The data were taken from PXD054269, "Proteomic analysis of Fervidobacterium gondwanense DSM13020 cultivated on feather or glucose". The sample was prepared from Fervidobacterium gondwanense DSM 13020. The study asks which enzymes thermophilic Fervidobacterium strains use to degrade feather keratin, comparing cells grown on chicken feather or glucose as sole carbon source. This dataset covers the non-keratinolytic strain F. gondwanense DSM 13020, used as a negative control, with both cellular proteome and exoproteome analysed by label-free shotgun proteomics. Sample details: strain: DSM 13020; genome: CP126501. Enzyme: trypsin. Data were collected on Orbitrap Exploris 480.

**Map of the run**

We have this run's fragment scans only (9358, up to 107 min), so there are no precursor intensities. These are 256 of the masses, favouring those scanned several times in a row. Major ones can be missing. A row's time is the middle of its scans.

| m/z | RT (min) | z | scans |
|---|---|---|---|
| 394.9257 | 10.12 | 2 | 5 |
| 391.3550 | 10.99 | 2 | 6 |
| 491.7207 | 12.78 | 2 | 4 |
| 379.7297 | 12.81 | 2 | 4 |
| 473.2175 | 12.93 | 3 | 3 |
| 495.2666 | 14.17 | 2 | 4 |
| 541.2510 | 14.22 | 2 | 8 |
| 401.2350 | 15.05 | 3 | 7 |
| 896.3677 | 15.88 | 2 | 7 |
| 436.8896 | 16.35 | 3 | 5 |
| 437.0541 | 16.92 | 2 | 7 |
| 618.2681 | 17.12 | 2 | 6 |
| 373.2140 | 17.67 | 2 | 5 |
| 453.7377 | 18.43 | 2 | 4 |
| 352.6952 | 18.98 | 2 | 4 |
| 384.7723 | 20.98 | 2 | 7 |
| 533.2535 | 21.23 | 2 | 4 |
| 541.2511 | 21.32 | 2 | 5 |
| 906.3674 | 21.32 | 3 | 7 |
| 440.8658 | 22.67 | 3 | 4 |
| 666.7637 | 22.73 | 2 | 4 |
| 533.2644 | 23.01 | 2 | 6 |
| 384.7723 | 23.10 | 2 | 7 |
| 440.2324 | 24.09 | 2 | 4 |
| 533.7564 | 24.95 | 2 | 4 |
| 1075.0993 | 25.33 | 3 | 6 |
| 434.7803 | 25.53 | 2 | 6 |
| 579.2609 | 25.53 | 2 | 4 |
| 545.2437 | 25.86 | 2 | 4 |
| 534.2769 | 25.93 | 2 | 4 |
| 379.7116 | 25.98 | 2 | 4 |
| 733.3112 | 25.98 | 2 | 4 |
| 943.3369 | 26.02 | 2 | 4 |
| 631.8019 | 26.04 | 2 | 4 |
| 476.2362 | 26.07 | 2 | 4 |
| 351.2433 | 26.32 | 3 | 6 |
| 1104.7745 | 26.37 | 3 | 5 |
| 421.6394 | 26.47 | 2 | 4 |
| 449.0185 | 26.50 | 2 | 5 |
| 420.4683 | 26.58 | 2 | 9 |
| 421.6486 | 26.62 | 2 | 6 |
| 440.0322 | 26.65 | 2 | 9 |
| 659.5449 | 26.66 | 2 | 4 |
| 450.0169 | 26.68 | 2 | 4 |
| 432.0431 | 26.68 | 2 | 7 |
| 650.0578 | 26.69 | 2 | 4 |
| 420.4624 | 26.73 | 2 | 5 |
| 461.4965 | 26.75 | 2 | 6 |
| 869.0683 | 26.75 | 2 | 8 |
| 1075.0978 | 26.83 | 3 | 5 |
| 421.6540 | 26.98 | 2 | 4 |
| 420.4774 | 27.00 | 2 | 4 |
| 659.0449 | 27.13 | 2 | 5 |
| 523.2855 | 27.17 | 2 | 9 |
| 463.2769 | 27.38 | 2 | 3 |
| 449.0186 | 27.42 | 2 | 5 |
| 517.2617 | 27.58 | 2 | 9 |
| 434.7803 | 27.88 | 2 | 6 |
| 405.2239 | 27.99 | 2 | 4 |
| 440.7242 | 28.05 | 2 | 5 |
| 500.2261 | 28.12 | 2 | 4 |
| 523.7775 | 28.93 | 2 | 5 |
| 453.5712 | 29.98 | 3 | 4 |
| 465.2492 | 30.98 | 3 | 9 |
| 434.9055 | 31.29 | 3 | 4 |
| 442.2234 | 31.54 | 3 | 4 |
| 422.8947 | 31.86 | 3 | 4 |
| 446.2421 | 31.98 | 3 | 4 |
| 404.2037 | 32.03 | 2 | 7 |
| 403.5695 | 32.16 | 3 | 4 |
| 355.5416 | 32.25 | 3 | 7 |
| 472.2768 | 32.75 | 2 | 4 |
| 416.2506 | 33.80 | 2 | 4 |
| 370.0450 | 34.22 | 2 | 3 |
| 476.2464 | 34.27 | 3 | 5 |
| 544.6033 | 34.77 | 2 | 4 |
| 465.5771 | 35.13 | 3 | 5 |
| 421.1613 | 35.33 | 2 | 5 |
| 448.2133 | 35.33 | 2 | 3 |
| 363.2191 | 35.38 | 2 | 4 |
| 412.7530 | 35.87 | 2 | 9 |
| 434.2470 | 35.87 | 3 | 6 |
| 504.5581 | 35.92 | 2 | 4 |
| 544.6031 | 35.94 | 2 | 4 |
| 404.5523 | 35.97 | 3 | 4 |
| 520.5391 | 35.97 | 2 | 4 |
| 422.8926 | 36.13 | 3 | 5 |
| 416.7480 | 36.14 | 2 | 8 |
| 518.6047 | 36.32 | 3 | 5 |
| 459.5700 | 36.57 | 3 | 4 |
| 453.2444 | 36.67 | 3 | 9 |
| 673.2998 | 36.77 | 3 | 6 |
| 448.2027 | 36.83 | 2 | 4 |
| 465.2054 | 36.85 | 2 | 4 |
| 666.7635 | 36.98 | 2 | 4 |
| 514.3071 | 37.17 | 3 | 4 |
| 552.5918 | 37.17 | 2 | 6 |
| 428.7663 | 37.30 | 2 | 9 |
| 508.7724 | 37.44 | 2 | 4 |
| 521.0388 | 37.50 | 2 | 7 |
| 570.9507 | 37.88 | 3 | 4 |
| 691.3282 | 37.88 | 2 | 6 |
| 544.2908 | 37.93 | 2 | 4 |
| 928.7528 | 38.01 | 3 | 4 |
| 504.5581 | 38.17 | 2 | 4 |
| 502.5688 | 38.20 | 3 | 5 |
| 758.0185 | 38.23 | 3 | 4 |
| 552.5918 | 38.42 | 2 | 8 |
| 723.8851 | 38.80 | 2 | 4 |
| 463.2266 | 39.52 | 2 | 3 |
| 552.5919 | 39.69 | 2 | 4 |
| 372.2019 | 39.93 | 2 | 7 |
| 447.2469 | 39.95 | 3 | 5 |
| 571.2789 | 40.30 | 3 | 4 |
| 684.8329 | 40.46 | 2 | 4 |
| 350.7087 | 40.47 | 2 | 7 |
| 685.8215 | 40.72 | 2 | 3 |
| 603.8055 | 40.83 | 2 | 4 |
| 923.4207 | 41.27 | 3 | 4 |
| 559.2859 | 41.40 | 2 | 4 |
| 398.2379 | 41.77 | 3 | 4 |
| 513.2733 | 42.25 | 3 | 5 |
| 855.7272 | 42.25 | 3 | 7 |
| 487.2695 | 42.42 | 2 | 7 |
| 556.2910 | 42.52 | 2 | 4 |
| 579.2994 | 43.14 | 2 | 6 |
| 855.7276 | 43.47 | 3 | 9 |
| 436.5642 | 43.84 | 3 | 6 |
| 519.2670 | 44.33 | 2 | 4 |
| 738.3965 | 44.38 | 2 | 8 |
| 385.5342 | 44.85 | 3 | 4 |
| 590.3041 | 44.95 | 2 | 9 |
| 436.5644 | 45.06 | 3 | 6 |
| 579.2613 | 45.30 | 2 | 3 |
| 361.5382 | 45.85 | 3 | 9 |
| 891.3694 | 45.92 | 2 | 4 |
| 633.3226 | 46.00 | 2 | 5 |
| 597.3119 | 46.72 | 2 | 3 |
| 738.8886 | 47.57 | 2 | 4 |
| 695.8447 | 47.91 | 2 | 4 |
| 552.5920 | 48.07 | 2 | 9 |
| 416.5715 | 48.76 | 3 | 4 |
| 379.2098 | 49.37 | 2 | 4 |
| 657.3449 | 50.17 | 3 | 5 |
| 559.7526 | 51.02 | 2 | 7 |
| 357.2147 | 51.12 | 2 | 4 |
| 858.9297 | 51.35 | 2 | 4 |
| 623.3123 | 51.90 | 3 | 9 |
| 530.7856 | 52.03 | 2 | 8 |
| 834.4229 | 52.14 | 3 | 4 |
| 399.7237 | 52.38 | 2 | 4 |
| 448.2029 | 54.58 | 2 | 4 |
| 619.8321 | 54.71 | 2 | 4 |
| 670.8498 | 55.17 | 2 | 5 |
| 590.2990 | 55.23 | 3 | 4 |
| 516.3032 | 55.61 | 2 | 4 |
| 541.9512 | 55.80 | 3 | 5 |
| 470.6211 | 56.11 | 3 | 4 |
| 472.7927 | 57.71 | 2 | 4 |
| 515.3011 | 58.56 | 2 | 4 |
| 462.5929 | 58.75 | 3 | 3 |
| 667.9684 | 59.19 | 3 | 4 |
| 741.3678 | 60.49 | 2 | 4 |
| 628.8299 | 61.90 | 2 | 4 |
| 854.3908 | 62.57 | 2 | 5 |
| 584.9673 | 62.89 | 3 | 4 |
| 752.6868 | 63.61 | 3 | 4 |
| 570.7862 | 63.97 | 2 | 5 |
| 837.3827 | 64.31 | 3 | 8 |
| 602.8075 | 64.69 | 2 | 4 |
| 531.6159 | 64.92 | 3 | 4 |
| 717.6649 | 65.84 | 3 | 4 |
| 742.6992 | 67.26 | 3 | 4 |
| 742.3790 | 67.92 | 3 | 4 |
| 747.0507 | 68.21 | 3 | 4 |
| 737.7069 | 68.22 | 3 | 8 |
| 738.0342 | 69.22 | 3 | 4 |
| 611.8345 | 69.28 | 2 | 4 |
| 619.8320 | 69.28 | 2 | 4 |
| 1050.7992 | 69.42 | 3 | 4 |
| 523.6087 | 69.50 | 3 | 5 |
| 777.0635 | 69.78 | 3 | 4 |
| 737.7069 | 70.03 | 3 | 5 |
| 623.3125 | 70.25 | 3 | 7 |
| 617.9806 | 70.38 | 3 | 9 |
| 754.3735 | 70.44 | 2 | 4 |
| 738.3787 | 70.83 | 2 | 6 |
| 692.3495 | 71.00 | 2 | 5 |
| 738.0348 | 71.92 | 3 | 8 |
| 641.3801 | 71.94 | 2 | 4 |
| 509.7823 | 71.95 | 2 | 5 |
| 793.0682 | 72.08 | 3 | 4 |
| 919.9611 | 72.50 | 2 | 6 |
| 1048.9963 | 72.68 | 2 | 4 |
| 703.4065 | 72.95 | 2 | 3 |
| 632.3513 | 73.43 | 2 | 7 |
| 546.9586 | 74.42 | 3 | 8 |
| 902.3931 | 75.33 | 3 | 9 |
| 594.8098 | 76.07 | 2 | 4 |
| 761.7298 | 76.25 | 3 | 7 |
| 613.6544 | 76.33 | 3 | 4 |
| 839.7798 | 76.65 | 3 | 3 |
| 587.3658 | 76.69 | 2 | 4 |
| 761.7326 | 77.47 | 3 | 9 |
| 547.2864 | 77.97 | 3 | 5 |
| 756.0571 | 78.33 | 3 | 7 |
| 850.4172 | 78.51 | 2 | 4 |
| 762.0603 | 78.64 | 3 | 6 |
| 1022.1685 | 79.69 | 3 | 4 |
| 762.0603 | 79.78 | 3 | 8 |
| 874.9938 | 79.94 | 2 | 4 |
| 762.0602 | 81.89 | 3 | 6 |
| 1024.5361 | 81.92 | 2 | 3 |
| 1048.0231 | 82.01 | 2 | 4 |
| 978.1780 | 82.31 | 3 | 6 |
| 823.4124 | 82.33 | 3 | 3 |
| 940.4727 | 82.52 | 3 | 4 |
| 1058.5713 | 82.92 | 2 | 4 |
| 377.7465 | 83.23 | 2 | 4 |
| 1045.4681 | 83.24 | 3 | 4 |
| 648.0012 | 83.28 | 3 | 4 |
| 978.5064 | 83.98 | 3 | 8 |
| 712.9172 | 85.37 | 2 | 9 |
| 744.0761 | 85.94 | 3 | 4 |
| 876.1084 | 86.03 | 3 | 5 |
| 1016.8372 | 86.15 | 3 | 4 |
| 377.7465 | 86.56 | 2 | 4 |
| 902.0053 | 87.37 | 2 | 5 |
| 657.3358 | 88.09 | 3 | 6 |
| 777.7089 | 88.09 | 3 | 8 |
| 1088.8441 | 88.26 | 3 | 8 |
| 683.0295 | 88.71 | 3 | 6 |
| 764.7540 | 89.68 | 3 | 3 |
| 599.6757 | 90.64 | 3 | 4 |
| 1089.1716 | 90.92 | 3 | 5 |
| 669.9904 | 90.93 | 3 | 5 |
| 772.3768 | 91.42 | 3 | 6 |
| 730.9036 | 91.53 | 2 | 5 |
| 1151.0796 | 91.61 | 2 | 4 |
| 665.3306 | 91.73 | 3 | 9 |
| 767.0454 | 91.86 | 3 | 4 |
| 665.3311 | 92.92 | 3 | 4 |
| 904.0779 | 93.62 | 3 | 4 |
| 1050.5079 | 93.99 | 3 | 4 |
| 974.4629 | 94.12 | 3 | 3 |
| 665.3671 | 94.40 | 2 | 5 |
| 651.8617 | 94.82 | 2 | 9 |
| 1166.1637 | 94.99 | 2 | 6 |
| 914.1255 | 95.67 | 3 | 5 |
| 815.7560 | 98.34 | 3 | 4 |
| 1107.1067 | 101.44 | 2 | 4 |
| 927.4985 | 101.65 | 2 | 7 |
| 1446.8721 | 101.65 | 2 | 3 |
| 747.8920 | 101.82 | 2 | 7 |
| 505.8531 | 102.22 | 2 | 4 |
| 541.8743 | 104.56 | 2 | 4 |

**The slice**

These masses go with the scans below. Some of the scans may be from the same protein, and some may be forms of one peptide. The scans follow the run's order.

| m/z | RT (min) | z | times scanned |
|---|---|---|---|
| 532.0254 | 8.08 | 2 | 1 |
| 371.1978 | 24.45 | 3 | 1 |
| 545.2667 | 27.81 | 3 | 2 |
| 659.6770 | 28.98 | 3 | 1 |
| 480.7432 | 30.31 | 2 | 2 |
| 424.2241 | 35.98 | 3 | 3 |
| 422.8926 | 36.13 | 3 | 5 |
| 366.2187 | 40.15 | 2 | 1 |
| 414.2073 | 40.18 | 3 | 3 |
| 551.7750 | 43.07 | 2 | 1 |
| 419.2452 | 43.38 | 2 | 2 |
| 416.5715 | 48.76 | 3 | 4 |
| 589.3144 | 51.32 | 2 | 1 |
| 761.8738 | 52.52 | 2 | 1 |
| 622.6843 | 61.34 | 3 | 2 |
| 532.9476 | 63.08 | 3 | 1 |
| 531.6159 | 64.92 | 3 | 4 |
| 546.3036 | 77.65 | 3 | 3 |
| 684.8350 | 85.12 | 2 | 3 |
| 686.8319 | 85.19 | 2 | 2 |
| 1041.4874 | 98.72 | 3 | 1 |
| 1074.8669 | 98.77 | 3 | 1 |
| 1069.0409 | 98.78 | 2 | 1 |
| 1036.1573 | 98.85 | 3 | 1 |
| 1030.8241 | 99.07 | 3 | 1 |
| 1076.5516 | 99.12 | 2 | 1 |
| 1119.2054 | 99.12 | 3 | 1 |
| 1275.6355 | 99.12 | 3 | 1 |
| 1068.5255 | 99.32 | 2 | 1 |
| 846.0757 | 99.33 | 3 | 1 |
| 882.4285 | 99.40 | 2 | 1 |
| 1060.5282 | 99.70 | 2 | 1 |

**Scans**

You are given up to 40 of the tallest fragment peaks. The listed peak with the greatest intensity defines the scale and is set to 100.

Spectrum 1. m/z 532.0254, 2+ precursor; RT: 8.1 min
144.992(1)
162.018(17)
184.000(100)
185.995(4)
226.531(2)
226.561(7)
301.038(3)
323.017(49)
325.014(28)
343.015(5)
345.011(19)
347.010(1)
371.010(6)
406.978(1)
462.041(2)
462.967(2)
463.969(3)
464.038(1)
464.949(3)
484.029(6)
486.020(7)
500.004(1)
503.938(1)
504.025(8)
Best match: no reliable match

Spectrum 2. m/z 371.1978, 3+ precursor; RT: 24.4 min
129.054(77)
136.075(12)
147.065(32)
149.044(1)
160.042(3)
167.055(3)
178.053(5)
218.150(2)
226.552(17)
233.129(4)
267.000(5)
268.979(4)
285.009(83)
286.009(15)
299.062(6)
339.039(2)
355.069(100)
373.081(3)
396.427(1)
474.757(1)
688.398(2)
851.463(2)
Best match: YPYDLNKAK
Reliability: 0.90
Lower-ranked matches: -
Protein: Peptide/nickel transport system substrate-binding protein (SAMN02745226_00411, A0A1M7S0N2)
Peak labels:
| m/z | ion |
|---|---|
| 136.075 | imm Y |
| 218.150 | y2 |
| 233.129 | a2 |
| 474.757 | y8 2+ |
| 688.398 | y6 |
| 851.463 | y7 |

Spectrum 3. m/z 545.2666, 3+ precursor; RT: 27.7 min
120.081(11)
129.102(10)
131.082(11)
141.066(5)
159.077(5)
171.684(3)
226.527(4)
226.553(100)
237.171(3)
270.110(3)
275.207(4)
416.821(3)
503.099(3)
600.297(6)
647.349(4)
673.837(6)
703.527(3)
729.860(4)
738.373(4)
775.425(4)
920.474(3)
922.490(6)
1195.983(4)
Best match: GTEFNYFKENEKK
Reliability: 0.99
Lower-ranked matches: -
Protein: Peptide/nickel transport system substrate-binding protein (SAMN02745226_00411, A0A1M7S0N2)
Peak labels:
| m/z | ion |
|---|---|
| 120.081 | imm F |
| 129.102 | y1-H2O |
| 131.082 | a2 |
| 141.066 | b2-H2O |
| 159.077 | b2 |
| 270.110 | b3-H2O |
| 275.207 | y2 |
| 600.297 | y9 2+ |
| 673.837 | y10 2+ |
| 729.860 | y11-NH3 2+ |
| 738.373 | y11 2+ |
| 775.425 | y6 |
| 922.490 | y7 |

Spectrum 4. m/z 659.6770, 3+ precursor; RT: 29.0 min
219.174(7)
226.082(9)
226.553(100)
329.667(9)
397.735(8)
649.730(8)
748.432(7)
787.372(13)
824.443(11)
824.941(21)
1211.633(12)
Best match: QNSPPNKPTLLEPANNSR
Reliability: 0.60
Lower-ranked matches: -
Protein: Fibronectin type-III domain-containing protein (SAMN02745226_00129, A0A1M7RTP7), if the peptide is right
Peak labels:
| m/z | ion |
|---|---|
| 226.082 | b2-NH3 |
| 329.667 | y6 2+ |
| 787.372 | y7 |
| 824.443 | y15 2+ |
| 824.941 | y15 2+ M+1 |
| 1211.633 | y11 |

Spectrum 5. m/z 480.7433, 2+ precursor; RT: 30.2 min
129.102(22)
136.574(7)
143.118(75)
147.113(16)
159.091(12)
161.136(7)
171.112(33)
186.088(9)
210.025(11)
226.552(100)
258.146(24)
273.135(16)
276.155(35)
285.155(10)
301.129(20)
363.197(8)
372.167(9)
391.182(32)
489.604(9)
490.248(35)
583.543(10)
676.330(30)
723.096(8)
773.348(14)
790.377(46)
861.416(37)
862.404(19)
Best match: VANWVDEK
Reliability: 0.99
Lower-ranked matches: -
Protein: Peptide/nickel transport system substrate-binding protein (SAMN02745226_00411, A0A1M7S0N2)
Peak labels:
| m/z | ion |
|---|---|
| 129.102 | y1-H2O |
| 143.118 | a2 |
| 147.113 | y1 |
| 159.091 | imm W |
| 171.112 | b2 |
| 186.088 | int. AN |
| 258.146 | y2-H2O |
| 273.135 | int. NW-CO |
| 276.155 | y2 |
| 285.155 | b3 |
| 301.129 | int. NW |
| 372.167 | int. ANW |
| 391.182 | y3 |
| 490.248 | y4 |
| 676.330 | y5 |
| 773.348 | y6-NH3 |
| 790.377 | y6 |
| 861.416 | y7 |

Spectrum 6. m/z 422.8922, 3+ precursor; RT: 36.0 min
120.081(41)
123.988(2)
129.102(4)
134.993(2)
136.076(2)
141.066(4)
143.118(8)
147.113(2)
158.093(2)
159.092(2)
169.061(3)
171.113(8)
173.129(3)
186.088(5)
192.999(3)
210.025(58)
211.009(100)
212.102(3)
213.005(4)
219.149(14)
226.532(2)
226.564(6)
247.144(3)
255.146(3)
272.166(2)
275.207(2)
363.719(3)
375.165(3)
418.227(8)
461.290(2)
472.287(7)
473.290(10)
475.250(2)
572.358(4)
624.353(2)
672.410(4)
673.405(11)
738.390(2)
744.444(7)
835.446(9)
Best match: FVANPNYWKK
Reliability: 0.99
Lower-ranked matches: -
Protein: Peptide/nickel transport system substrate-binding protein (SAMN02745226_00411, A0A1M7S0N2)
Peak labels:
| m/z | ion |
|---|---|
| 120.081 | imm F |
| 129.102 | y1-H2O |
| 136.076 | imm Y |
| 147.113 | y1 |
| 159.092 | imm W |
| 219.149 | a2 |
| 247.144 | b2 |
| 275.207 | y2 |
| 375.165 | int. PNY |
| 418.227 | y6 2+ |
| 461.290 | y3 |
| 475.250 | y7 2+ |
| 624.353 | y4 |
| 738.390 | y5 |
| 835.446 | y6 |

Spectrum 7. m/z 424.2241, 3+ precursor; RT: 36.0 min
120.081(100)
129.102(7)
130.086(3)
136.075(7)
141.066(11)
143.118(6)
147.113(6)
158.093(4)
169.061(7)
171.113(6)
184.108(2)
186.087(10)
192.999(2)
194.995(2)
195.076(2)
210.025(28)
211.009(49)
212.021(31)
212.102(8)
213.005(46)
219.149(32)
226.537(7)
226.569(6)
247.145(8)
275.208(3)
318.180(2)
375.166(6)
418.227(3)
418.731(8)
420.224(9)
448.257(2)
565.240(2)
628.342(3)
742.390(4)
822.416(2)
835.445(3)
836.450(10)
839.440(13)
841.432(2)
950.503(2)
Against scan 6, the neutral mass is about 4.00 Da heavier. Recurring here: scan 6's b2, y1 and y2. Moved by the same mass, divided by the ion's charge: that scan's y4 to 628.342, y5 to 742.390, y6 to 839.440, y6 2+ to 420.224.
Best match: FVANPNYW(+3.99)KK
Reliability: 0.75
Lower-ranked matches: -
Protein: Peptide/nickel transport system substrate-binding protein (SAMN02745226_00411, A0A1M7S0N2), if the peptide is right
Peak labels:
| m/z | ion |
|---|---|
| 120.081 | imm F |
| 129.102 | y1-H2O |
| 130.086 | y1-NH3 |
| 136.075 | imm Y |
| 143.118 | int. VA-CO |
| 147.113 | y1 |
| 158.093 | int. AN-CO |
| 171.113 | int. VA |
| 184.108 | int. NP-CO |
| 186.087 | int. AN |
| 212.102 | int. NP |
| 219.149 | a2 |
| 247.145 | b2 |
| 275.208 | y2 |
| 318.180 | b3 |
| 375.166 | int. PNY |
| 420.224 | y6 2+ |
| 448.257 | y3-NH3 |
| 565.240 | int. PNYW(+3.99) |
| 628.342 | y4 |
| 742.390 | y5 |
| 822.416 | y6-NH3 |
| 839.440 | y6 |

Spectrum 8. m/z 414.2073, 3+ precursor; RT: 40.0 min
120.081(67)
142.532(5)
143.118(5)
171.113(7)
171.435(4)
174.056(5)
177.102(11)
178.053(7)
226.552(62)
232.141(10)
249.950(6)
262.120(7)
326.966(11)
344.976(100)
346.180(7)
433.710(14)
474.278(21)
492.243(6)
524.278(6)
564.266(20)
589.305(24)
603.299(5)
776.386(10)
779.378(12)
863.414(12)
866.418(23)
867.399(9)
Best match: LGGFSW(+3.99)DKNGR
Reliability: 0.90
Lower-ranked matches: -
Protein: Peptide/nickel transport system substrate-binding protein (SAMN02745226_00411, A0A1M7S0N2)
Peak labels:
| m/z | ion |
|---|---|
| 120.081 | imm F |
| 143.118 | a2 |
| 171.113 | b2 |
| 232.141 | y2 |
| 262.120 | int. GGF |
| 346.180 | y3 |
| 433.710 | y7 2+ |
| 474.278 | y4 |
| 564.266 | y10 2+ |
| 589.305 | y5 |
| 779.378 | y6 |
| 866.418 | y7 |

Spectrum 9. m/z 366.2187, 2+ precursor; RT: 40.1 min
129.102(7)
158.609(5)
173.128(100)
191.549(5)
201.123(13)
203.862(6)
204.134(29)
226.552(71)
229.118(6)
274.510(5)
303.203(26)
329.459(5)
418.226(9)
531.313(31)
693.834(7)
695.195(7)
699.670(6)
Best match: SILDVGK
Reliability: 0.85
Lower-ranked matches: -
Protein: Fibronectin type-III domain-containing protein (SAMN02745226_00129, A0A1M7RTP7)
Peak labels:
| m/z | ion |
|---|---|
| 129.102 | y1-H2O |
| 173.128 | a2 |
| 201.123 | b2 |
| 204.134 | y2 |
| 229.118 | int. LD |
| 303.203 | y3 |
| 418.226 | y4 |
| 531.313 | y5 |

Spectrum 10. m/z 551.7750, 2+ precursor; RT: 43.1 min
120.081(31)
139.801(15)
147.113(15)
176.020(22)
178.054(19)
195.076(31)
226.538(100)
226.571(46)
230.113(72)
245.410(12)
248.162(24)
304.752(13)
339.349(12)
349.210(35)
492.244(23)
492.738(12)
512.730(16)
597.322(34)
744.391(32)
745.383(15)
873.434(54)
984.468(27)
Best match: TQEFTFTTK
Reliability: 0.99
Lower-ranked matches: -
Protein: Fibronectin type-III domain-containing protein (SAMN02745226_00129, A0A1M7RTP7)
Peak labels:
| m/z | ion |
|---|---|
| 120.081 | imm F |
| 147.113 | y1 |
| 230.113 | b2 |
| 248.162 | y2 |
| 349.210 | y3 |
| 492.244 | y8-H2O 2+ |
| 492.738 | y8-NH3 2+ |
| 597.322 | y5 |
| 744.391 | y6 |
| 873.434 | y7 |
| 984.468 | y8-NH3 |

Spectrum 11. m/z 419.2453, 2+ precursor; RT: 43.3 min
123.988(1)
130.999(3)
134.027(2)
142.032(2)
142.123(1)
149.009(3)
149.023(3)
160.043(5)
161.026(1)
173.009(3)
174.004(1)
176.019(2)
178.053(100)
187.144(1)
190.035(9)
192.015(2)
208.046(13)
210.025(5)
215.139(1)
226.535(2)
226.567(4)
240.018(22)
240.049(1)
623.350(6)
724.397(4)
Best match: ITSLTFR
Reliability: 0.90
Lower-ranked matches: -
Protein: Fibronectin type-III domain-containing protein (SAMN02745226_00129, A0A1M7RTP7)
Peak labels:
| m/z | ion |
|---|---|
| 187.144 | a2 |
| 215.139 | b2 |
| 623.350 | y5 |
| 724.397 | y6 |

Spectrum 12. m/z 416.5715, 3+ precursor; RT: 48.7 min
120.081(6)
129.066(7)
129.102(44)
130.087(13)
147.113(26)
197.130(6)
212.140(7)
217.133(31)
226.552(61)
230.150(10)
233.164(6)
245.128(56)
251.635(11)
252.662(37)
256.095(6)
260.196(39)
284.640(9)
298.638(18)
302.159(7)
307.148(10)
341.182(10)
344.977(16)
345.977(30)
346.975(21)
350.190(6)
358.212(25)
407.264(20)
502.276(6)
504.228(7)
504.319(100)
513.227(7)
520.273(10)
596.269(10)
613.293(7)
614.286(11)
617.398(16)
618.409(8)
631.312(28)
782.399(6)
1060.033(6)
Best match: TKDGTQLPFLK
Reliability: 0.99
Lower-ranked matches: -
Protein: Peptide/nickel transport system substrate-binding protein (SAMN02745226_00411, A0A1M7S0N2)
Peak labels:
| m/z | ion |
|---|---|
| 120.081 | imm F |
| 129.102 | y1-H2O |
| 130.087 | y1-NH3 |
| 147.113 | y1 |
| 212.140 | b2-H2O |
| 217.133 | int. PF-CO |
| 230.150 | b2 |
| 245.128 | int. PF |
| 252.662 | y4 2+ |
| 260.196 | y2 |
| 307.148 | b6-H2O 2+ |
| 358.212 | int. LPF |
| 407.264 | y3 |
| 504.319 | y4 |
| 613.293 | b6-H2O |
| 614.286 | b6-NH3 |
| 617.398 | y5 |
| 631.312 | b6 |

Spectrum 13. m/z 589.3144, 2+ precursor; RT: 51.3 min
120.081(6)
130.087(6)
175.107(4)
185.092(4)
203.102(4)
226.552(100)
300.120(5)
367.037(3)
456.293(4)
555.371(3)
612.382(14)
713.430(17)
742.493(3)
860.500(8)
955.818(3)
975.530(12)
Best match: TTDFTGVAPIR
Reliability: 0.99
Lower-ranked matches: -
Protein: Fibronectin type-III domain-containing protein (SAMN02745226_00129, A0A1M7RTP7)
Peak labels:
| m/z | ion |
|---|---|
| 120.081 | imm F |
| 175.107 | a2 |
| 185.092 | b2-H2O |
| 203.102 | b2 |
| 300.120 | b3-H2O |
| 456.293 | y4 |
| 612.382 | y6 |
| 713.430 | y7 |
| 860.500 | y8 |
| 975.530 | y9 |

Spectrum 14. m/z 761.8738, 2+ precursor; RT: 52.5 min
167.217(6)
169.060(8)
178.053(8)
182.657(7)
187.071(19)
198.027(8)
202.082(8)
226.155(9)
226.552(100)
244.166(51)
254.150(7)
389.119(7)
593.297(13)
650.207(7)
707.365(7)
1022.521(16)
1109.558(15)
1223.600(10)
Best match: EGINSTSQIFSDPK
Reliability: 0.90
Lower-ranked matches: -
Protein: Fibronectin type-III domain-containing protein (SAMN02745226_00129, A0A1M7RTP7)
Peak labels:
| m/z | ion |
|---|---|
| 169.060 | b2-H2O |
| 187.071 | b2 |
| 202.082 | int. NS |
| 226.155 | y2-H2O |
| 244.166 | y2 |
| 593.297 | y5 |
| 1022.521 | y9 |
| 1109.558 | y10 |
| 1223.600 | y11 |

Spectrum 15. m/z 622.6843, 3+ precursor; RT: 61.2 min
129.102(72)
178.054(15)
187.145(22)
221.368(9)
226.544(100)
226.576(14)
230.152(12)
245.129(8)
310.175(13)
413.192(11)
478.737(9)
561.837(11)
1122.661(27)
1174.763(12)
Against scan 12, the neutral mass is about 618.34 Da heavier. Recurring here: scan 12's b2. Shifted by that mass, divided by the ion's charge: scan 12's y4 to 1122.661 (y9 here), y4 2+ to 561.837 (y9 2+ here).
Best match: TKDGTQLPFLKEVVYK
Reliability: 0.60
Lower-ranked matches: -
Protein: Peptide/nickel transport system substrate-binding protein (SAMN02745226_00411, A0A1M7S0N2), if the peptide is right
Peak labels:
| m/z | ion |
|---|---|
| 129.102 | y1-H2O |
| 230.152 | b2 |
| 310.175 | y2 |
| 561.837 | y9 2+ |
| 1122.661 | y9 |

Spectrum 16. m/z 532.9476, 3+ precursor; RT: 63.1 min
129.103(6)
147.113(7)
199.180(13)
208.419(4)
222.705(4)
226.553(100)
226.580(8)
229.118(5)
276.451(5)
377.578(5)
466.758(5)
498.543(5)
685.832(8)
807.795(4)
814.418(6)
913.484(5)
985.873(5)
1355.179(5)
Best match: ILDENVVKDYW(+3.99)AK
Reliability: 0.35
Lower-ranked matches: -
Protein: Peptide/nickel transport system substrate-binding protein (SAMN02745226_00411, A0A1M7S0N2), if the peptide is right
Peak labels:
| m/z | ion |
|---|---|
| 129.103 | y1-H2O |
| 147.113 | y1 |
| 199.180 | a2 |
| 685.832 | y11 2+ |
| 814.418 | y6 |
| 913.484 | y7 |

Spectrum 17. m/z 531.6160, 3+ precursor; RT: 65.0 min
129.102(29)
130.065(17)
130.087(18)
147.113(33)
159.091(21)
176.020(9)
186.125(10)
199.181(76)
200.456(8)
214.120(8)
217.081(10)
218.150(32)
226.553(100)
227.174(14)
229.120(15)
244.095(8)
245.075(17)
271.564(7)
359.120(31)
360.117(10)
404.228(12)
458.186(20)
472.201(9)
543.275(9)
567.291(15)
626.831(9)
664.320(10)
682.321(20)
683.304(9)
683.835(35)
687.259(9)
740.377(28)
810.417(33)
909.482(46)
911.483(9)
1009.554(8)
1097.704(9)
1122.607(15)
Best match: ILDENVVKDYWAK
Reliability: 0.99
Lower-ranked matches: -
Protein: Peptide/nickel transport system substrate-binding protein (SAMN02745226_00411, A0A1M7S0N2)
Peak labels:
| m/z | ion |
|---|---|
| 129.102 | y1-H2O |
| 130.087 | y1-NH3 |
| 147.113 | y1 |
| 159.091 | imm W |
| 186.125 | int. NV-CO |
| 199.181 | a2 |
| 214.120 | int. NV |
| 217.081 | int. DE-CO |
| 218.150 | y2 |
| 227.174 | b2 |
| 229.120 | int. LD |
| 244.095 | int. EN |
| 245.075 | int. DE |
| 359.120 | int. DEN |
| 404.228 | y3 |
| 458.186 | int. DENV |
| 472.201 | int. LDEN |
| 567.291 | y4 |
| 682.321 | y5 |
| 683.835 | y11 2+ |
| 740.377 | y12 2+ |
| 810.417 | y6 |
| 909.482 | y7 |
| 1122.607 | y9 |

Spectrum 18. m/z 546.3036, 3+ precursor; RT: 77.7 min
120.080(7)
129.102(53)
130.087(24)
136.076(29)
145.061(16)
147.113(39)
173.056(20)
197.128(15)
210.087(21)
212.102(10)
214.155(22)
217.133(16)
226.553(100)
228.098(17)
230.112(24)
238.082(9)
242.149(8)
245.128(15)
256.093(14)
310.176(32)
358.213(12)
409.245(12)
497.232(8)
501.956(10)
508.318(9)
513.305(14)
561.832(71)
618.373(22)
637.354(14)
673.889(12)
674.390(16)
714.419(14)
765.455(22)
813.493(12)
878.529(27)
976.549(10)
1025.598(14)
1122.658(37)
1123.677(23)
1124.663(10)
Best match: DGTQLPFLKEVVYK
Reliability: 0.99
Lower-ranked matches: -
Protein: Peptide/nickel transport system substrate-binding protein (SAMN02745226_00411, A0A1M7S0N2)
Peak labels:
| m/z | ion |
|---|---|
| 120.080 | imm F |
| 129.102 | y1-H2O |
| 130.087 | y1-NH3 |
| 136.076 | imm Y |
| 145.061 | a2 |
| 147.113 | y1 |
| 173.056 | b2 |
| 212.102 | int. TQ-H2O |
| 214.155 | int. QL-CO |
| 217.133 | int. PF-CO |
| 230.112 | int. TQ |
| 242.149 | int. QL |
| 245.128 | int. PF |
| 256.093 | b3-H2O |
| 310.176 | y2 |
| 358.213 | int. LPF |
| 409.245 | y3 |
| 497.232 | b5-H2O |
| 508.318 | y4 |
| 513.305 | y8 2+ |
| 561.832 | y9 2+ |
| 618.373 | y10 2+ |
| 637.354 | y5 |
| 673.889 | y11-NH3 2+ |
| 674.390 | y11-NH3 2+ M+1 |
| 714.419 | int. PFLKEV |
| 765.455 | y6 |
| 878.529 | y7 |
| 1025.598 | y8 |
| 1122.658 | y9 |

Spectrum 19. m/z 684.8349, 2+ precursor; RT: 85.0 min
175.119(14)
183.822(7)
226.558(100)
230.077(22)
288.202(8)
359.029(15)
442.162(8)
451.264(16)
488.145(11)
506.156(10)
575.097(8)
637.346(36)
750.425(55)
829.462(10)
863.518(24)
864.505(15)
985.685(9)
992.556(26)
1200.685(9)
Best match: DGGM(+15.99)EIIWYIR
Reliability: 0.99
Lower-ranked matches: -
Protein: Peptide/nickel transport system substrate-binding protein (SAMN02745226_00411, A0A1M7S0N2)
Peak labels:
| m/z | ion |
|---|---|
| 175.119 | y1 |
| 230.077 | b3 |
| 288.202 | y2 |
| 451.264 | y3 |
| 488.145 | b5-H2O |
| 506.156 | b5 |
| 637.346 | y4 |
| 750.425 | y5 |
| 863.518 | y6 |
| 992.556 | y7 |

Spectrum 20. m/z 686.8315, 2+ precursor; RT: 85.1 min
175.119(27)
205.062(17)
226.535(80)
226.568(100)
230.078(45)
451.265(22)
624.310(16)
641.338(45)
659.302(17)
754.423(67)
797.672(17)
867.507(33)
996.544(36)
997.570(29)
Against scan 19, this peptide measures about 3.99 Da heavier. Shared peaks include that scan's b3, y1 and y3. Moved by the same mass: scan 19's y4 to 641.338, y5 to 754.423, y6 to 867.507, y7 to 996.544.
Best match: DGGM(+15.99)EIIW(+3.99)YIR
Reliability: 0.90
Lower-ranked matches: -
Protein: Peptide/nickel transport system substrate-binding protein (SAMN02745226_00411, A0A1M7S0N2)
Peak labels:
| m/z | ion |
|---|---|
| 175.119 | y1 |
| 205.062 | int. GM(+15.99) |
| 230.078 | b3 |
| 451.265 | y3 |
| 624.310 | y4-NH3 |
| 641.338 | y4 |
| 754.423 | y5 |
| 867.507 | y6 |
| 996.544 | y7 |

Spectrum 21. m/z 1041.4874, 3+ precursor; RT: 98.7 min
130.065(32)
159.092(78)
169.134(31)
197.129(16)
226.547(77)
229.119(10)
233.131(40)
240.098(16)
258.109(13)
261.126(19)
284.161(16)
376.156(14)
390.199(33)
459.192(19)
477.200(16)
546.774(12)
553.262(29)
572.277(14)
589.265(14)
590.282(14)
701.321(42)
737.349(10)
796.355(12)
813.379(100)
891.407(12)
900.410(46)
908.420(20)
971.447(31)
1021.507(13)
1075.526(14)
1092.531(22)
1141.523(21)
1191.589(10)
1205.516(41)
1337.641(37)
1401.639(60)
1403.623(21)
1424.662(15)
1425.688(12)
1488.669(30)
Best match: M(+15.99)IDTLFNGLAVEQWSPVSM(+15.99)ASPYYNEK
Reliability: 0.99
Lower-ranked matches: -
Protein: Peptide/nickel transport system substrate-binding protein (SAMN02745226_00411, A0A1M7S0N2)
Peak labels:
| m/z | ion |
|---|---|
| 159.092 | imm W |
| 197.129 | b2-CH4SO |
| 229.119 | int. ID |
| 233.131 | a2 |
| 240.098 | int. EQ-H2O |
| 258.109 | int. EQ |
| 261.126 | b2 |
| 284.161 | int. SPV |
| 376.156 | b3 |
| 390.199 | y3 |
| 459.192 | b4-H2O |
| 477.200 | b4 |
| 553.262 | y4 |
| 572.277 | b5-H2O |
| 589.265 | int. PVSM(+15.99)AS |
| 590.282 | b5 |
| 701.321 | y12 2+ |
| 737.349 | b6 |
| 796.355 | y6-NH3 |
| 813.379 | y6 |
| 900.410 | y7 |
| 908.420 | b8 |
| 971.447 | y8 |
| 1021.507 | b9 |
| 1075.526 | b10-NH3 |
| 1092.531 | b10 |
| 1141.523 | y10-CH4SO |
| 1205.516 | y10 |
| 1337.641 | y12-CH4SO |
| 1401.639 | y12 |
| 1424.662 | y13-CH4SO |
| 1488.669 | y13 |

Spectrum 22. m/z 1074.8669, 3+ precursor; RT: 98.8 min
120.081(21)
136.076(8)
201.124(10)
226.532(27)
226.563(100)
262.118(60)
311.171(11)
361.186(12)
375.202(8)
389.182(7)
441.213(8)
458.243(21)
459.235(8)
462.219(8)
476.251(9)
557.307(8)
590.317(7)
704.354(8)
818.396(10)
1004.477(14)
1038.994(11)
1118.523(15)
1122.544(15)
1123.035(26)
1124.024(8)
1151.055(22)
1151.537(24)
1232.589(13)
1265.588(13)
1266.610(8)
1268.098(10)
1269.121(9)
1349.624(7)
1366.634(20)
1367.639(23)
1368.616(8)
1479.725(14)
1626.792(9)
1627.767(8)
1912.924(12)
Best match: FNITVLAYGPAYGTQFITFNWNNKDEAK
Reliability: 0.99
Lower-ranked matches: -
Protein: Peptide/nickel transport system substrate-binding protein (SAMN02745226_00411, A0A1M7S0N2)
Peak labels:
| m/z | ion |
|---|---|
| 120.081 | imm F |
| 136.076 | imm Y |
| 201.124 | y2-NH3 |
| 262.118 | b2 |
| 375.202 | b3 |
| 389.182 | int. AYGP |
| 458.243 | b4-H2O |
| 462.219 | y4 |
| 476.251 | b4 |
| 557.307 | b5-H2O |
| 590.317 | y5 |
| 704.354 | y6 |
| 818.396 | y7 |
| 1004.477 | y8 |
| 1118.523 | y9 |
| 1122.544 | y19 2+ |
| 1151.055 | y20 2+ |
| 1232.589 | y21 2+ |
| 1265.588 | y10 |
| 1268.098 | y22 2+ |
| 1349.624 | y11-NH3 |
| 1366.634 | y11 |
| 1367.639 | y11 M+1 |
| 1479.725 | y12 |
| 1626.792 | y13 |
| 1912.924 | y16 |

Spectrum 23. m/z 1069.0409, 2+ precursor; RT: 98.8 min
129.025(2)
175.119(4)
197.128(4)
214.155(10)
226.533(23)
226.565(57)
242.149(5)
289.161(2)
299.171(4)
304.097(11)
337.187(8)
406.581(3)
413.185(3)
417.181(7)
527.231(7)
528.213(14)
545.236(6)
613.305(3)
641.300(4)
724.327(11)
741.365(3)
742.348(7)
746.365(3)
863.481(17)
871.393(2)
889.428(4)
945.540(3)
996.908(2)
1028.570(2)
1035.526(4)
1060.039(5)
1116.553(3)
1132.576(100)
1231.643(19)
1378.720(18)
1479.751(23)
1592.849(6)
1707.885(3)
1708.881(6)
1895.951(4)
Best match: QLGMDITFVPGDFNTLVNR
Reliability: 0.99
Lower-ranked matches: -
Protein: Peptide/nickel transport system substrate-binding protein (SAMN02745226_00411, A0A1M7S0N2)
Peak labels:
| m/z | ion |
|---|---|
| 175.119 | y1 |
| 197.128 | int. VP |
| 214.155 | a2 |
| 242.149 | b2 |
| 289.161 | y2 |
| 299.171 | b3 |
| 304.097 | int. GMD |
| 413.185 | b4-NH3 |
| 417.181 | int. LGMD |
| 527.231 | b5-H2O |
| 528.213 | b5-NH3 |
| 545.236 | b5 |
| 641.300 | b6-NH3 |
| 741.365 | b7-H2O |
| 742.348 | b7-NH3 |
| 863.481 | y7 |
| 889.428 | b8-NH3 |
| 1035.526 | y9 |
| 1060.039 | prec-H2O 2+ |
| 1132.576 | y10 |
| 1231.643 | y11 |
| 1378.720 | y12 |
| 1479.751 | y13 |
| 1592.849 | y14 |
| 1707.885 | y15 |
| 1708.881 | y15 M+1 |
| 1895.951 | y17 |

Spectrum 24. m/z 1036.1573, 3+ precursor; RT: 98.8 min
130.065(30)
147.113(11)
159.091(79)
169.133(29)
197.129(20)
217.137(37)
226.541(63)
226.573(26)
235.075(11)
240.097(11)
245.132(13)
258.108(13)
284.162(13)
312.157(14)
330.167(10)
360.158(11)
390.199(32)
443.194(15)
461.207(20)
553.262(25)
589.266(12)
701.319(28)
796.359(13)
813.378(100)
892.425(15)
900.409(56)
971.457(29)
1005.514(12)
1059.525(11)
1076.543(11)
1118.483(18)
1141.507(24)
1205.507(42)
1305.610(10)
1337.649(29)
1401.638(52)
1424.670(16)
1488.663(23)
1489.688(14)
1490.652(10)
Relative to scan 21, the neutral mass is about 15.99 Da lighter. Shared peaks include that scan's y4, y6, y7, y8, y10, y12, y12 2+ and y13. Shifted by that mass: that scan's b2 to 245.132, b3 to 360.158, b4 to 461.207, b8 to 892.425, b9 to 1005.514.
Best match: MIDTLFNGLAVEQWSPVSM(+15.99)ASPYYNEK
Reliability: 0.99
Lower-ranked matches: -
Protein: Peptide/nickel transport system substrate-binding protein (SAMN02745226_00411, A0A1M7S0N2)
Peak labels:
| m/z | ion |
|---|---|
| 147.113 | y1 |
| 159.091 | imm W |
| 169.133 | int. PV-CO |
| 197.129 | int. PV |
| 217.137 | a2 |
| 235.075 | int. SM(+15.99) |
| 240.097 | int. EQ-H2O |
| 245.132 | b2 |
| 258.108 | int. EQ |
| 284.162 | int. SPV |
| 312.157 | int. IDT-H2O |
| 330.167 | int. IDT |
| 360.158 | b3 |
| 390.199 | y3 |
| 443.194 | b4-H2O |
| 461.207 | b4 |
| 553.262 | y4 |
| 589.266 | int. PVSM(+15.99)AS |
| 701.319 | y12 2+ |
| 796.359 | y6-NH3 |
| 813.378 | y6 |
| 892.425 | b8 |
| 900.409 | y7 |
| 971.457 | y8 |
| 1005.514 | b9 |
| 1059.525 | b10-NH3 |
| 1076.543 | b10 |
| 1118.483 | y9 |
| 1205.507 | y10 |
| 1401.638 | y12 |
| 1424.670 | y13-CH4SO |
| 1488.663 | y13 |

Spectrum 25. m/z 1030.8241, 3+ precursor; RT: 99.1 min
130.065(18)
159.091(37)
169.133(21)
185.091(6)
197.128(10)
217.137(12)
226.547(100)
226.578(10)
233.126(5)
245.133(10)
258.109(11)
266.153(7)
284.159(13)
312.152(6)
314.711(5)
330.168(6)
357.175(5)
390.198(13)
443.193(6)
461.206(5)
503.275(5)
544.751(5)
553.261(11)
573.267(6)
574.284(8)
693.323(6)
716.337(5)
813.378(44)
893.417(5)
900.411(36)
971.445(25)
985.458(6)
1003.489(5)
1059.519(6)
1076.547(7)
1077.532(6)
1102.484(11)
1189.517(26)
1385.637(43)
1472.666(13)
Relative to scan 24, the neutral mass is about 16.00 Da lighter. Recurring here: scan 24's b2, b4, b10, y3, y4, y6, y7 and y8. Moved by the same mass, divided by the ion's charge: scan 24's y9 to 1102.484, y10 to 1189.517, y12 to 1385.637, y12 2+ to 693.323, y13 to 1472.666.
Best match: MIDTLFNGLAVEQWSPVSMASPYYNEK
Reliability: 0.99
Lower-ranked matches: -
Protein: Peptide/nickel transport system substrate-binding protein (SAMN02745226_00411, A0A1M7S0N2)
Peak labels:
| m/z | ion |
|---|---|
| 159.091 | imm W |
| 169.133 | int. PV-CO |
| 185.091 | int. SP |
| 197.128 | int. PV |
| 217.137 | a2 |
| 245.133 | b2 |
| 258.109 | int. EQ |
| 284.159 | int. SPV |
| 330.168 | int. IDT |
| 357.175 | int. VEQ |
| 390.198 | y3 |
| 443.193 | b4-H2O |
| 461.206 | b4 |
| 553.261 | y4 |
| 573.267 | int. PVSMAS |
| 574.284 | b5 |
| 693.323 | y12 2+ |
| 813.378 | y6 |
| 900.411 | y7 |
| 971.445 | y8 |
| 1059.519 | b10-NH3 |
| 1076.547 | b10 |
| 1102.484 | y9 |
| 1189.517 | y10 |
| 1385.637 | y12 |
| 1472.666 | y13 |

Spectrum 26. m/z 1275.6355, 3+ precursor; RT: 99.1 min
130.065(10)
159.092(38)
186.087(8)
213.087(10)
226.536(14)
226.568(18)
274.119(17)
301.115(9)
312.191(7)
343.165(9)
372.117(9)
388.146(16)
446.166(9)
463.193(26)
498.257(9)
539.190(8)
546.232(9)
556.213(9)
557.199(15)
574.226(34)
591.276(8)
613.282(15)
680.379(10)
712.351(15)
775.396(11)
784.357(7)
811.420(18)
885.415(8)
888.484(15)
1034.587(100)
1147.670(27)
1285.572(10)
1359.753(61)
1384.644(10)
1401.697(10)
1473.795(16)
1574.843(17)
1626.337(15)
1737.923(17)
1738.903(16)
Best match: WSDGQPLTADDVVFTLNDIYTNPDIPSSFKDILK
Reliability: 0.90
Lower-ranked matches: -
Protein: Peptide/nickel transport system substrate-binding protein (SAMN02745226_00411, A0A1M7S0N2)
Peak labels:
| m/z | ion |
|---|---|
| 159.092 | imm W |
| 186.087 | int. GQ |
| 213.087 | int. PD |
| 274.119 | b2 |
| 301.115 | int. DGQ |
| 312.191 | int. PLT |
| 388.146 | int. SDGQ |
| 446.166 | b4 |
| 498.257 | int. PLTAD |
| 546.232 | a5 |
| 556.213 | b5-H2O |
| 557.199 | b5-NH3 |
| 574.226 | b5 |
| 613.282 | int. PLTADD |
| 680.379 | y12 2+ |
| 784.357 | b7 |
| 885.415 | b8 |
| 1034.587 | y9 |
| 1147.670 | y10 |
| 1285.572 | b12 |
| 1359.753 | y12 |
| 1384.644 | b13 |
| 1473.795 | y13 |
| 1574.843 | y14 |
| 1626.337 | y29 2+ |
| 1737.923 | y15 |

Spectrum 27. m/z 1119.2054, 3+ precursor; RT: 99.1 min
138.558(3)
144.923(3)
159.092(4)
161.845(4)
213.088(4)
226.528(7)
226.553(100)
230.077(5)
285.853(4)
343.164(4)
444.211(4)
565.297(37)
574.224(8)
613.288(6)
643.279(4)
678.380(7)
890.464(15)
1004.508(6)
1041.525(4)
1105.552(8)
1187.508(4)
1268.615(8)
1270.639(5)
Against scan 26, the neutral mass is about 469.29 Da lighter. The peaks in common include scan 26's b5. Moved by the same mass: that scan's y9 to 565.297 (y5 here), y10 to 678.380 (y6 here), y12 to 890.464 (y8 here), y13 to 1004.508 (y9 here), y14 to 1105.552 (y10 here).
Best match: WSDGQPLTADDVVFTLNDIYTNPDIPSSFK
Reliability: 0.60
Lower-ranked matches: -
Protein: Peptide/nickel transport system substrate-binding protein (SAMN02745226_00411, A0A1M7S0N2), if the peptide is right
Peak labels:
| m/z | ion |
|---|---|
| 159.092 | imm W |
| 444.211 | int. TLND |
| 565.297 | y5 |
| 574.224 | b5 |
| 678.380 | y6 |
| 890.464 | y8 |
| 1004.508 | y9 |
| 1105.552 | y10 |
| 1268.615 | y11 |

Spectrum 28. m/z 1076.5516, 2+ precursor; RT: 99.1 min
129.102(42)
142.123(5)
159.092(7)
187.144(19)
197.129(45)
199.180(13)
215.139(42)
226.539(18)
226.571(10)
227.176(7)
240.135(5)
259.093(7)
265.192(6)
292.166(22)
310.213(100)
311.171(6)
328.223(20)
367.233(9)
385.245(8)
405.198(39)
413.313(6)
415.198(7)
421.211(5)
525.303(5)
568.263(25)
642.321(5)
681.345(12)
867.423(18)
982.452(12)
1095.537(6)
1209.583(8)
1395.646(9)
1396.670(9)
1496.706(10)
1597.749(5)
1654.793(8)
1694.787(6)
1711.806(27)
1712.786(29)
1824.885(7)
Best match: ITLLGGTTWNLDWLYKEE
Reliability: 0.99
Lower-ranked matches: -
Protein: Peptide/nickel transport system substrate-binding protein (SAMN02745226_00411, A0A1M7S0N2)
Peak labels:
| m/z | ion |
|---|---|
| 159.092 | imm W |
| 187.144 | a2 |
| 197.129 | b2-H2O |
| 199.180 | int. LL-CO |
| 215.139 | b2 |
| 227.176 | int. LL |
| 259.093 | y2-H2O |
| 292.166 | int. YK |
| 310.213 | b3-H2O |
| 328.223 | b3 |
| 385.245 | int. TLLG |
| 405.198 | y3 |
| 415.198 | int. LDW |
| 421.211 | int. YKE |
| 568.263 | y4 |
| 681.345 | y5 |
| 867.423 | y6 |
| 982.452 | y7 |
| 1095.537 | y8 |
| 1209.583 | y9 |
| 1395.646 | y10 |
| 1496.706 | y11 |
| 1597.749 | y12 |
| 1654.793 | y13 |
| 1694.787 | y14-NH3 |
| 1711.806 | y14 |
| 1824.885 | y15 |

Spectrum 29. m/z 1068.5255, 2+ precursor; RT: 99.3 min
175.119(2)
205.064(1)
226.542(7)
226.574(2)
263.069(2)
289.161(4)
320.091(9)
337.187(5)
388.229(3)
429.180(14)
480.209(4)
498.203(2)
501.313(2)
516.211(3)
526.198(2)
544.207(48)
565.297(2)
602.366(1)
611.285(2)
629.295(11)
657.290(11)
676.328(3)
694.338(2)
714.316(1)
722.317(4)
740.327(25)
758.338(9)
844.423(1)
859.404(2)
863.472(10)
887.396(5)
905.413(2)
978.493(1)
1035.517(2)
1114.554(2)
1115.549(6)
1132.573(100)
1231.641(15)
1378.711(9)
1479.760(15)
Relative to scan 23, the neutral mass is about 1.03 Da lighter. The peaks in common include scan 23's y1, y2, y7, y9, y10, y11, y12 and y13. Shifted by that mass: that scan's b5 to 544.207.
Best match: (-17.03)-QLGM(+15.99)DITFVPGDFNTLVNR
Reliability: 0.99
Lower-ranked matches: -
Protein: Peptide/nickel transport system substrate-binding protein (SAMN02745226_00411, A0A1M7S0N2)
Peak labels:
| m/z | ion |
|---|---|
| 175.119 | y1 |
| 205.064 | int. GM(+15.99) |
| 263.069 | int. M(+15.99)D |
| 289.161 | y2 |
| 320.091 | int. GM(+15.99)D |
| 388.229 | y3 |
| 429.180 | b4 |
| 480.209 | b5-CH4SO |
| 501.313 | y4 |
| 516.211 | a5 |
| 526.198 | b5-H2O |
| 544.207 | b5 |
| 602.366 | y5 |
| 629.295 | a6 |
| 657.290 | b6 |
| 694.338 | b7-CH4SO |
| 740.327 | b7-H2O |
| 758.338 | b7 |
| 863.472 | y7 |
| 887.396 | b8-H2O |
| 905.413 | b8 |
| 978.493 | y8 |
| 1035.517 | y9 |
| 1114.554 | y10-H2O |
| 1115.549 | y10-NH3 |
| 1132.573 | y10 |
| 1231.641 | y11 |
| 1378.711 | y12 |
| 1479.760 | y13 |

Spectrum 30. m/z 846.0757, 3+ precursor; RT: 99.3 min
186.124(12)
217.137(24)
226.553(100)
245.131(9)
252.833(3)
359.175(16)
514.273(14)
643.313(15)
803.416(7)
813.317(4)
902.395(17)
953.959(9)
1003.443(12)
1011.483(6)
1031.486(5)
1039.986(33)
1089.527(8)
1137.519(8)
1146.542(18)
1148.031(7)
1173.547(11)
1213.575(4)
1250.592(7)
Best match: MLNVGDWDAIIIGLTGSDEPQGGR with a sodium ion in place of a proton (+21.982 Da) (unlocalised)
Reliability: 0.90
Lower-ranked matches: -
Protein: Peptide/nickel transport system substrate-binding protein (SAMN02745226_00411, A0A1M7S0N2)
Peak labels:
| m/z | ion |
|---|---|
| 217.137 | a2 |
| 245.131 | b2 |
| 359.175 | b3 |
| 514.273 | y5 |
| 643.313 | y6 |
| 902.395 | y9 |
| 953.959 | y18 2+ |
| 1003.443 | y10 |
| 1011.483 | y19 2+ |
| 1031.486 | y20-NH3 2+ |
| 1039.986 | y20 2+ |
| 1089.527 | y21 2+ |
| 1137.519 | b10 |
| 1146.542 | y22 2+ |
| 1173.547 | y12 |
| 1250.592 | b11 |

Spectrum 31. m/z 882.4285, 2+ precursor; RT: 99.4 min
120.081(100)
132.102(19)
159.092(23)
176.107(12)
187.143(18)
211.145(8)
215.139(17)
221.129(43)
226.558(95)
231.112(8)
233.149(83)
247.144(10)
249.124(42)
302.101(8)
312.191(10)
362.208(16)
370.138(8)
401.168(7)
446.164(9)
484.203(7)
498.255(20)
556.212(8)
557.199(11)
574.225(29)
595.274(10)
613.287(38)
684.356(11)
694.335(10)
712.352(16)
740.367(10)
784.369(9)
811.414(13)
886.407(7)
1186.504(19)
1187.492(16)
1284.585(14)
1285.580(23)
Against scan 26, this peptide measures about 2061.04 Da lighter. Recurring here: that scan's b4, b5, b7 and b12.
Best match: WSDGQPLTADDVVFTL
Reliability: 0.90
Lower-ranked matches: -
Protein: Peptide/nickel transport system substrate-binding protein (SAMN02745226_00411, A0A1M7S0N2)
Peak labels:
| m/z | ion |
|---|---|
| 120.081 | imm F |
| 132.102 | y1 |
| 159.092 | imm W |
| 211.145 | int. PL |
| 215.139 | y2-H2O |
| 221.129 | int. FT-CO |
| 231.112 | int. FT-H2O |
| 233.149 | y2 |
| 247.144 | int. VF |
| 249.124 | int. FT |
| 312.191 | int. PLT |
| 362.208 | y3-H2O |
| 401.168 | int. ADDV |
| 446.164 | b4 |
| 498.255 | int. PLTAD |
| 556.212 | b5-H2O |
| 557.199 | b5-NH3 |
| 574.225 | b5 |
| 784.369 | b7 |
| 1186.504 | b11 |
| 1285.580 | b12 |

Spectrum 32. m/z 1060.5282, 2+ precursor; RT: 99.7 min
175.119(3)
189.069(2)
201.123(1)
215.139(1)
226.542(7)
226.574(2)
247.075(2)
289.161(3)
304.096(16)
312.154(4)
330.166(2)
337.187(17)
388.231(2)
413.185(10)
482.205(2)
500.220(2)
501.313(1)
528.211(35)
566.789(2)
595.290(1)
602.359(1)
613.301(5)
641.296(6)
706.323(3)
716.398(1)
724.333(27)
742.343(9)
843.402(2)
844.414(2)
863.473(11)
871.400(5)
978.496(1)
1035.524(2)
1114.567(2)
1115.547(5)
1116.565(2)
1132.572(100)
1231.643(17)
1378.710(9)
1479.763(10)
Against scan 29, the neutral mass is about 15.99 Da lighter. Shared peaks include that scan's y5, y7, y8, y9, y10, y11, y12 and y13. Moved by the same mass: scan 29's b4 to 413.185, b5 to 528.211, b6 to 641.296, b7 to 742.343.
Best match: (-17.03)-QLGMDITFVPGDFNTLVNR
Reliability: 0.99
Lower-ranked matches: -
Protein: Peptide/nickel transport system substrate-binding protein (SAMN02745226_00411, A0A1M7S0N2)
Peak labels:
| m/z | ion |
|---|---|
| 175.119 | y1 |
| 189.069 | int. GM |
| 215.139 | int. IT |
| 247.075 | int. MD |
| 289.161 | y2 |
| 304.096 | int. GMD |
| 312.154 | int. DIT-H2O |
| 330.166 | int. DIT |
| 388.231 | y3 |
| 413.185 | b4 |
| 500.220 | a5 |
| 501.313 | y4 |
| 528.211 | b5 |
| 566.789 | y10 2+ |
| 602.359 | y5 |
| 613.301 | a6 |
| 641.296 | b6 |
| 716.398 | y6 |
| 724.333 | b7-H2O |
| 742.343 | b7 |
| 863.473 | y7 |
| 871.400 | b8-H2O |
| 978.496 | y8 |
| 1035.524 | y9 |
| 1114.567 | y10-H2O |
| 1115.547 | y10-NH3 |
| 1132.572 | y10 |
| 1231.643 | y11 |
| 1378.710 | y12 |
| 1479.763 | y13 |

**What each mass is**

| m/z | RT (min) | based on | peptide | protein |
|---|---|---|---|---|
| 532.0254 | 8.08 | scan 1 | unassigned | - |
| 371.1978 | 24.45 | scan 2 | YPYDLNKAK | Peptide/nickel transport system substrate-binding protein (A0A1M7S0N2) |
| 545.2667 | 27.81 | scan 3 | GTEFNYFKENEKK | Peptide/nickel transport system substrate-binding protein (A0A1M7S0N2) |
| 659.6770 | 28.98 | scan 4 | QNSPPNKPTLLEPANNSR (uncertain) | Fibronectin type-III domain-containing protein (A0A1M7RTP7), if the peptide is right |
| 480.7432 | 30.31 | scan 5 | VANWVDEK | Peptide/nickel transport system substrate-binding protein (A0A1M7S0N2) |
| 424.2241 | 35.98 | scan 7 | FVANPNYW(+3.99)KK (uncertain) | Peptide/nickel transport system substrate-binding protein (A0A1M7S0N2), if the peptide is right |
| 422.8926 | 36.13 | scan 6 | FVANPNYWKK | Peptide/nickel transport system substrate-binding protein (A0A1M7S0N2) |
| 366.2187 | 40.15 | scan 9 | SILDVGK | Fibronectin type-III domain-containing protein (A0A1M7RTP7) |
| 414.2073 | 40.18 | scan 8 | LGGFSW(+3.99)DKNGR | Peptide/nickel transport system substrate-binding protein (A0A1M7S0N2) |
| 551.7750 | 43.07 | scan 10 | TQEFTFTTK | Fibronectin type-III domain-containing protein (A0A1M7RTP7) |
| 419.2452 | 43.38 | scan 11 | ITSLTFR | Fibronectin type-III domain-containing protein (A0A1M7RTP7) |
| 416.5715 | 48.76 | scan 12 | TKDGTQLPFLK | Peptide/nickel transport system substrate-binding protein (A0A1M7S0N2) |
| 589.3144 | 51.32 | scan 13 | TTDFTGVAPIR | Fibronectin type-III domain-containing protein (A0A1M7RTP7) |
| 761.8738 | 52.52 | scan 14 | EGINSTSQIFSDPK | Fibronectin type-III domain-containing protein (A0A1M7RTP7) |
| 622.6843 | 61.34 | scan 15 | TKDGTQLPFLKEVVYK (uncertain) | Peptide/nickel transport system substrate-binding protein (A0A1M7S0N2), if the peptide is right |
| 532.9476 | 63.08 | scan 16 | ILDENVVKDYW(+3.99)AK (only a guess) | Peptide/nickel transport system substrate-binding protein (A0A1M7S0N2), if the peptide is right |
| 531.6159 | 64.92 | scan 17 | ILDENVVKDYWAK | Peptide/nickel transport system substrate-binding protein (A0A1M7S0N2) |
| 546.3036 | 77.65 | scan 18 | DGTQLPFLKEVVYK | Peptide/nickel transport system substrate-binding protein (A0A1M7S0N2) |
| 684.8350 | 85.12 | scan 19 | DGGM(+15.99)EIIWYIR | Peptide/nickel transport system substrate-binding protein (A0A1M7S0N2) |
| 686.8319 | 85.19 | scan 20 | DGGM(+15.99)EIIW(+3.99)YIR | Peptide/nickel transport system substrate-binding protein (A0A1M7S0N2) |
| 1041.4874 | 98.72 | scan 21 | M(+15.99)IDTLFNGLAVEQWSPVSM(+15.99)ASPYYNEK | Peptide/nickel transport system substrate-binding protein (A0A1M7S0N2) |
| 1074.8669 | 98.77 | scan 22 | FNITVLAYGPAYGTQFITFNWNNKDEAK | Peptide/nickel transport system substrate-binding protein (A0A1M7S0N2) |
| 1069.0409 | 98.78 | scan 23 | QLGMDITFVPGDFNTLVNR | Peptide/nickel transport system substrate-binding protein (A0A1M7S0N2) |
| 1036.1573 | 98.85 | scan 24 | MIDTLFNGLAVEQWSPVSM(+15.99)ASPYYNEK | Peptide/nickel transport system substrate-binding protein (A0A1M7S0N2) |
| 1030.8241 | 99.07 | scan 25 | MIDTLFNGLAVEQWSPVSMASPYYNEK | Peptide/nickel transport system substrate-binding protein (A0A1M7S0N2) |
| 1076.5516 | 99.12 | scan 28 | ITLLGGTTWNLDWLYKEE | Peptide/nickel transport system substrate-binding protein (A0A1M7S0N2) |
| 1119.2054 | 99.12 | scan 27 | WSDGQPLTADDVVFTLNDIYTNPDIPSSFK (uncertain) | Peptide/nickel transport system substrate-binding protein (A0A1M7S0N2), if the peptide is right |
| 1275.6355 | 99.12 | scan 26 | WSDGQPLTADDVVFTLNDIYTNPDIPSSFKDILK | Peptide/nickel transport system substrate-binding protein (A0A1M7S0N2) |
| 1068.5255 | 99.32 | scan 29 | (-17.03)-QLGM(+15.99)DITFVPGDFNTLVNR | Peptide/nickel transport system substrate-binding protein (A0A1M7S0N2) |
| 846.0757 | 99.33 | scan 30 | MLNVGDWDAIIIGLTGSDEPQGGR and a sodium ion in place of a proton (+21.982 Da), position not fixed by the fragments | Peptide/nickel transport system substrate-binding protein (A0A1M7S0N2) |
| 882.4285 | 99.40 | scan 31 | WSDGQPLTADDVVFTL | Peptide/nickel transport system substrate-binding protein (A0A1M7S0N2) |
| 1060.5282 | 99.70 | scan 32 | (-17.03)-QLGMDITFVPGDFNTLVNR | Peptide/nickel transport system substrate-binding protein (A0A1M7S0N2) |

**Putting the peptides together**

- Scans 2, 3, 5, 6, 8, 12, 17, 18, 19, 20, 21, 22, 23, 24, 25, 26, 28, 29, 30, 31 and 32: 16 peptides of Peptide/nickel transport system substrate-binding protein (SAMN02745226_00411, A0A1M7S0N2). These scans cover residues 95-105, 110-143, 228-253, 277-317, 339-365, 370-378, 383-393, 428-470, 488-495, 516-528 and 560-577 of its 577 residues. Scans 7, 15, 16 and 27 may belong here too.
- Scans 9, 10, 11, 13 and 14: 5 peptides of Fibronectin type-III domain-containing protein (SAMN02745226_00129, A0A1M7RTP7). These scans cover residues 316-324, 348-354, 383-403 and 687-697 of its 738 residues. Scan 4 may belong here too.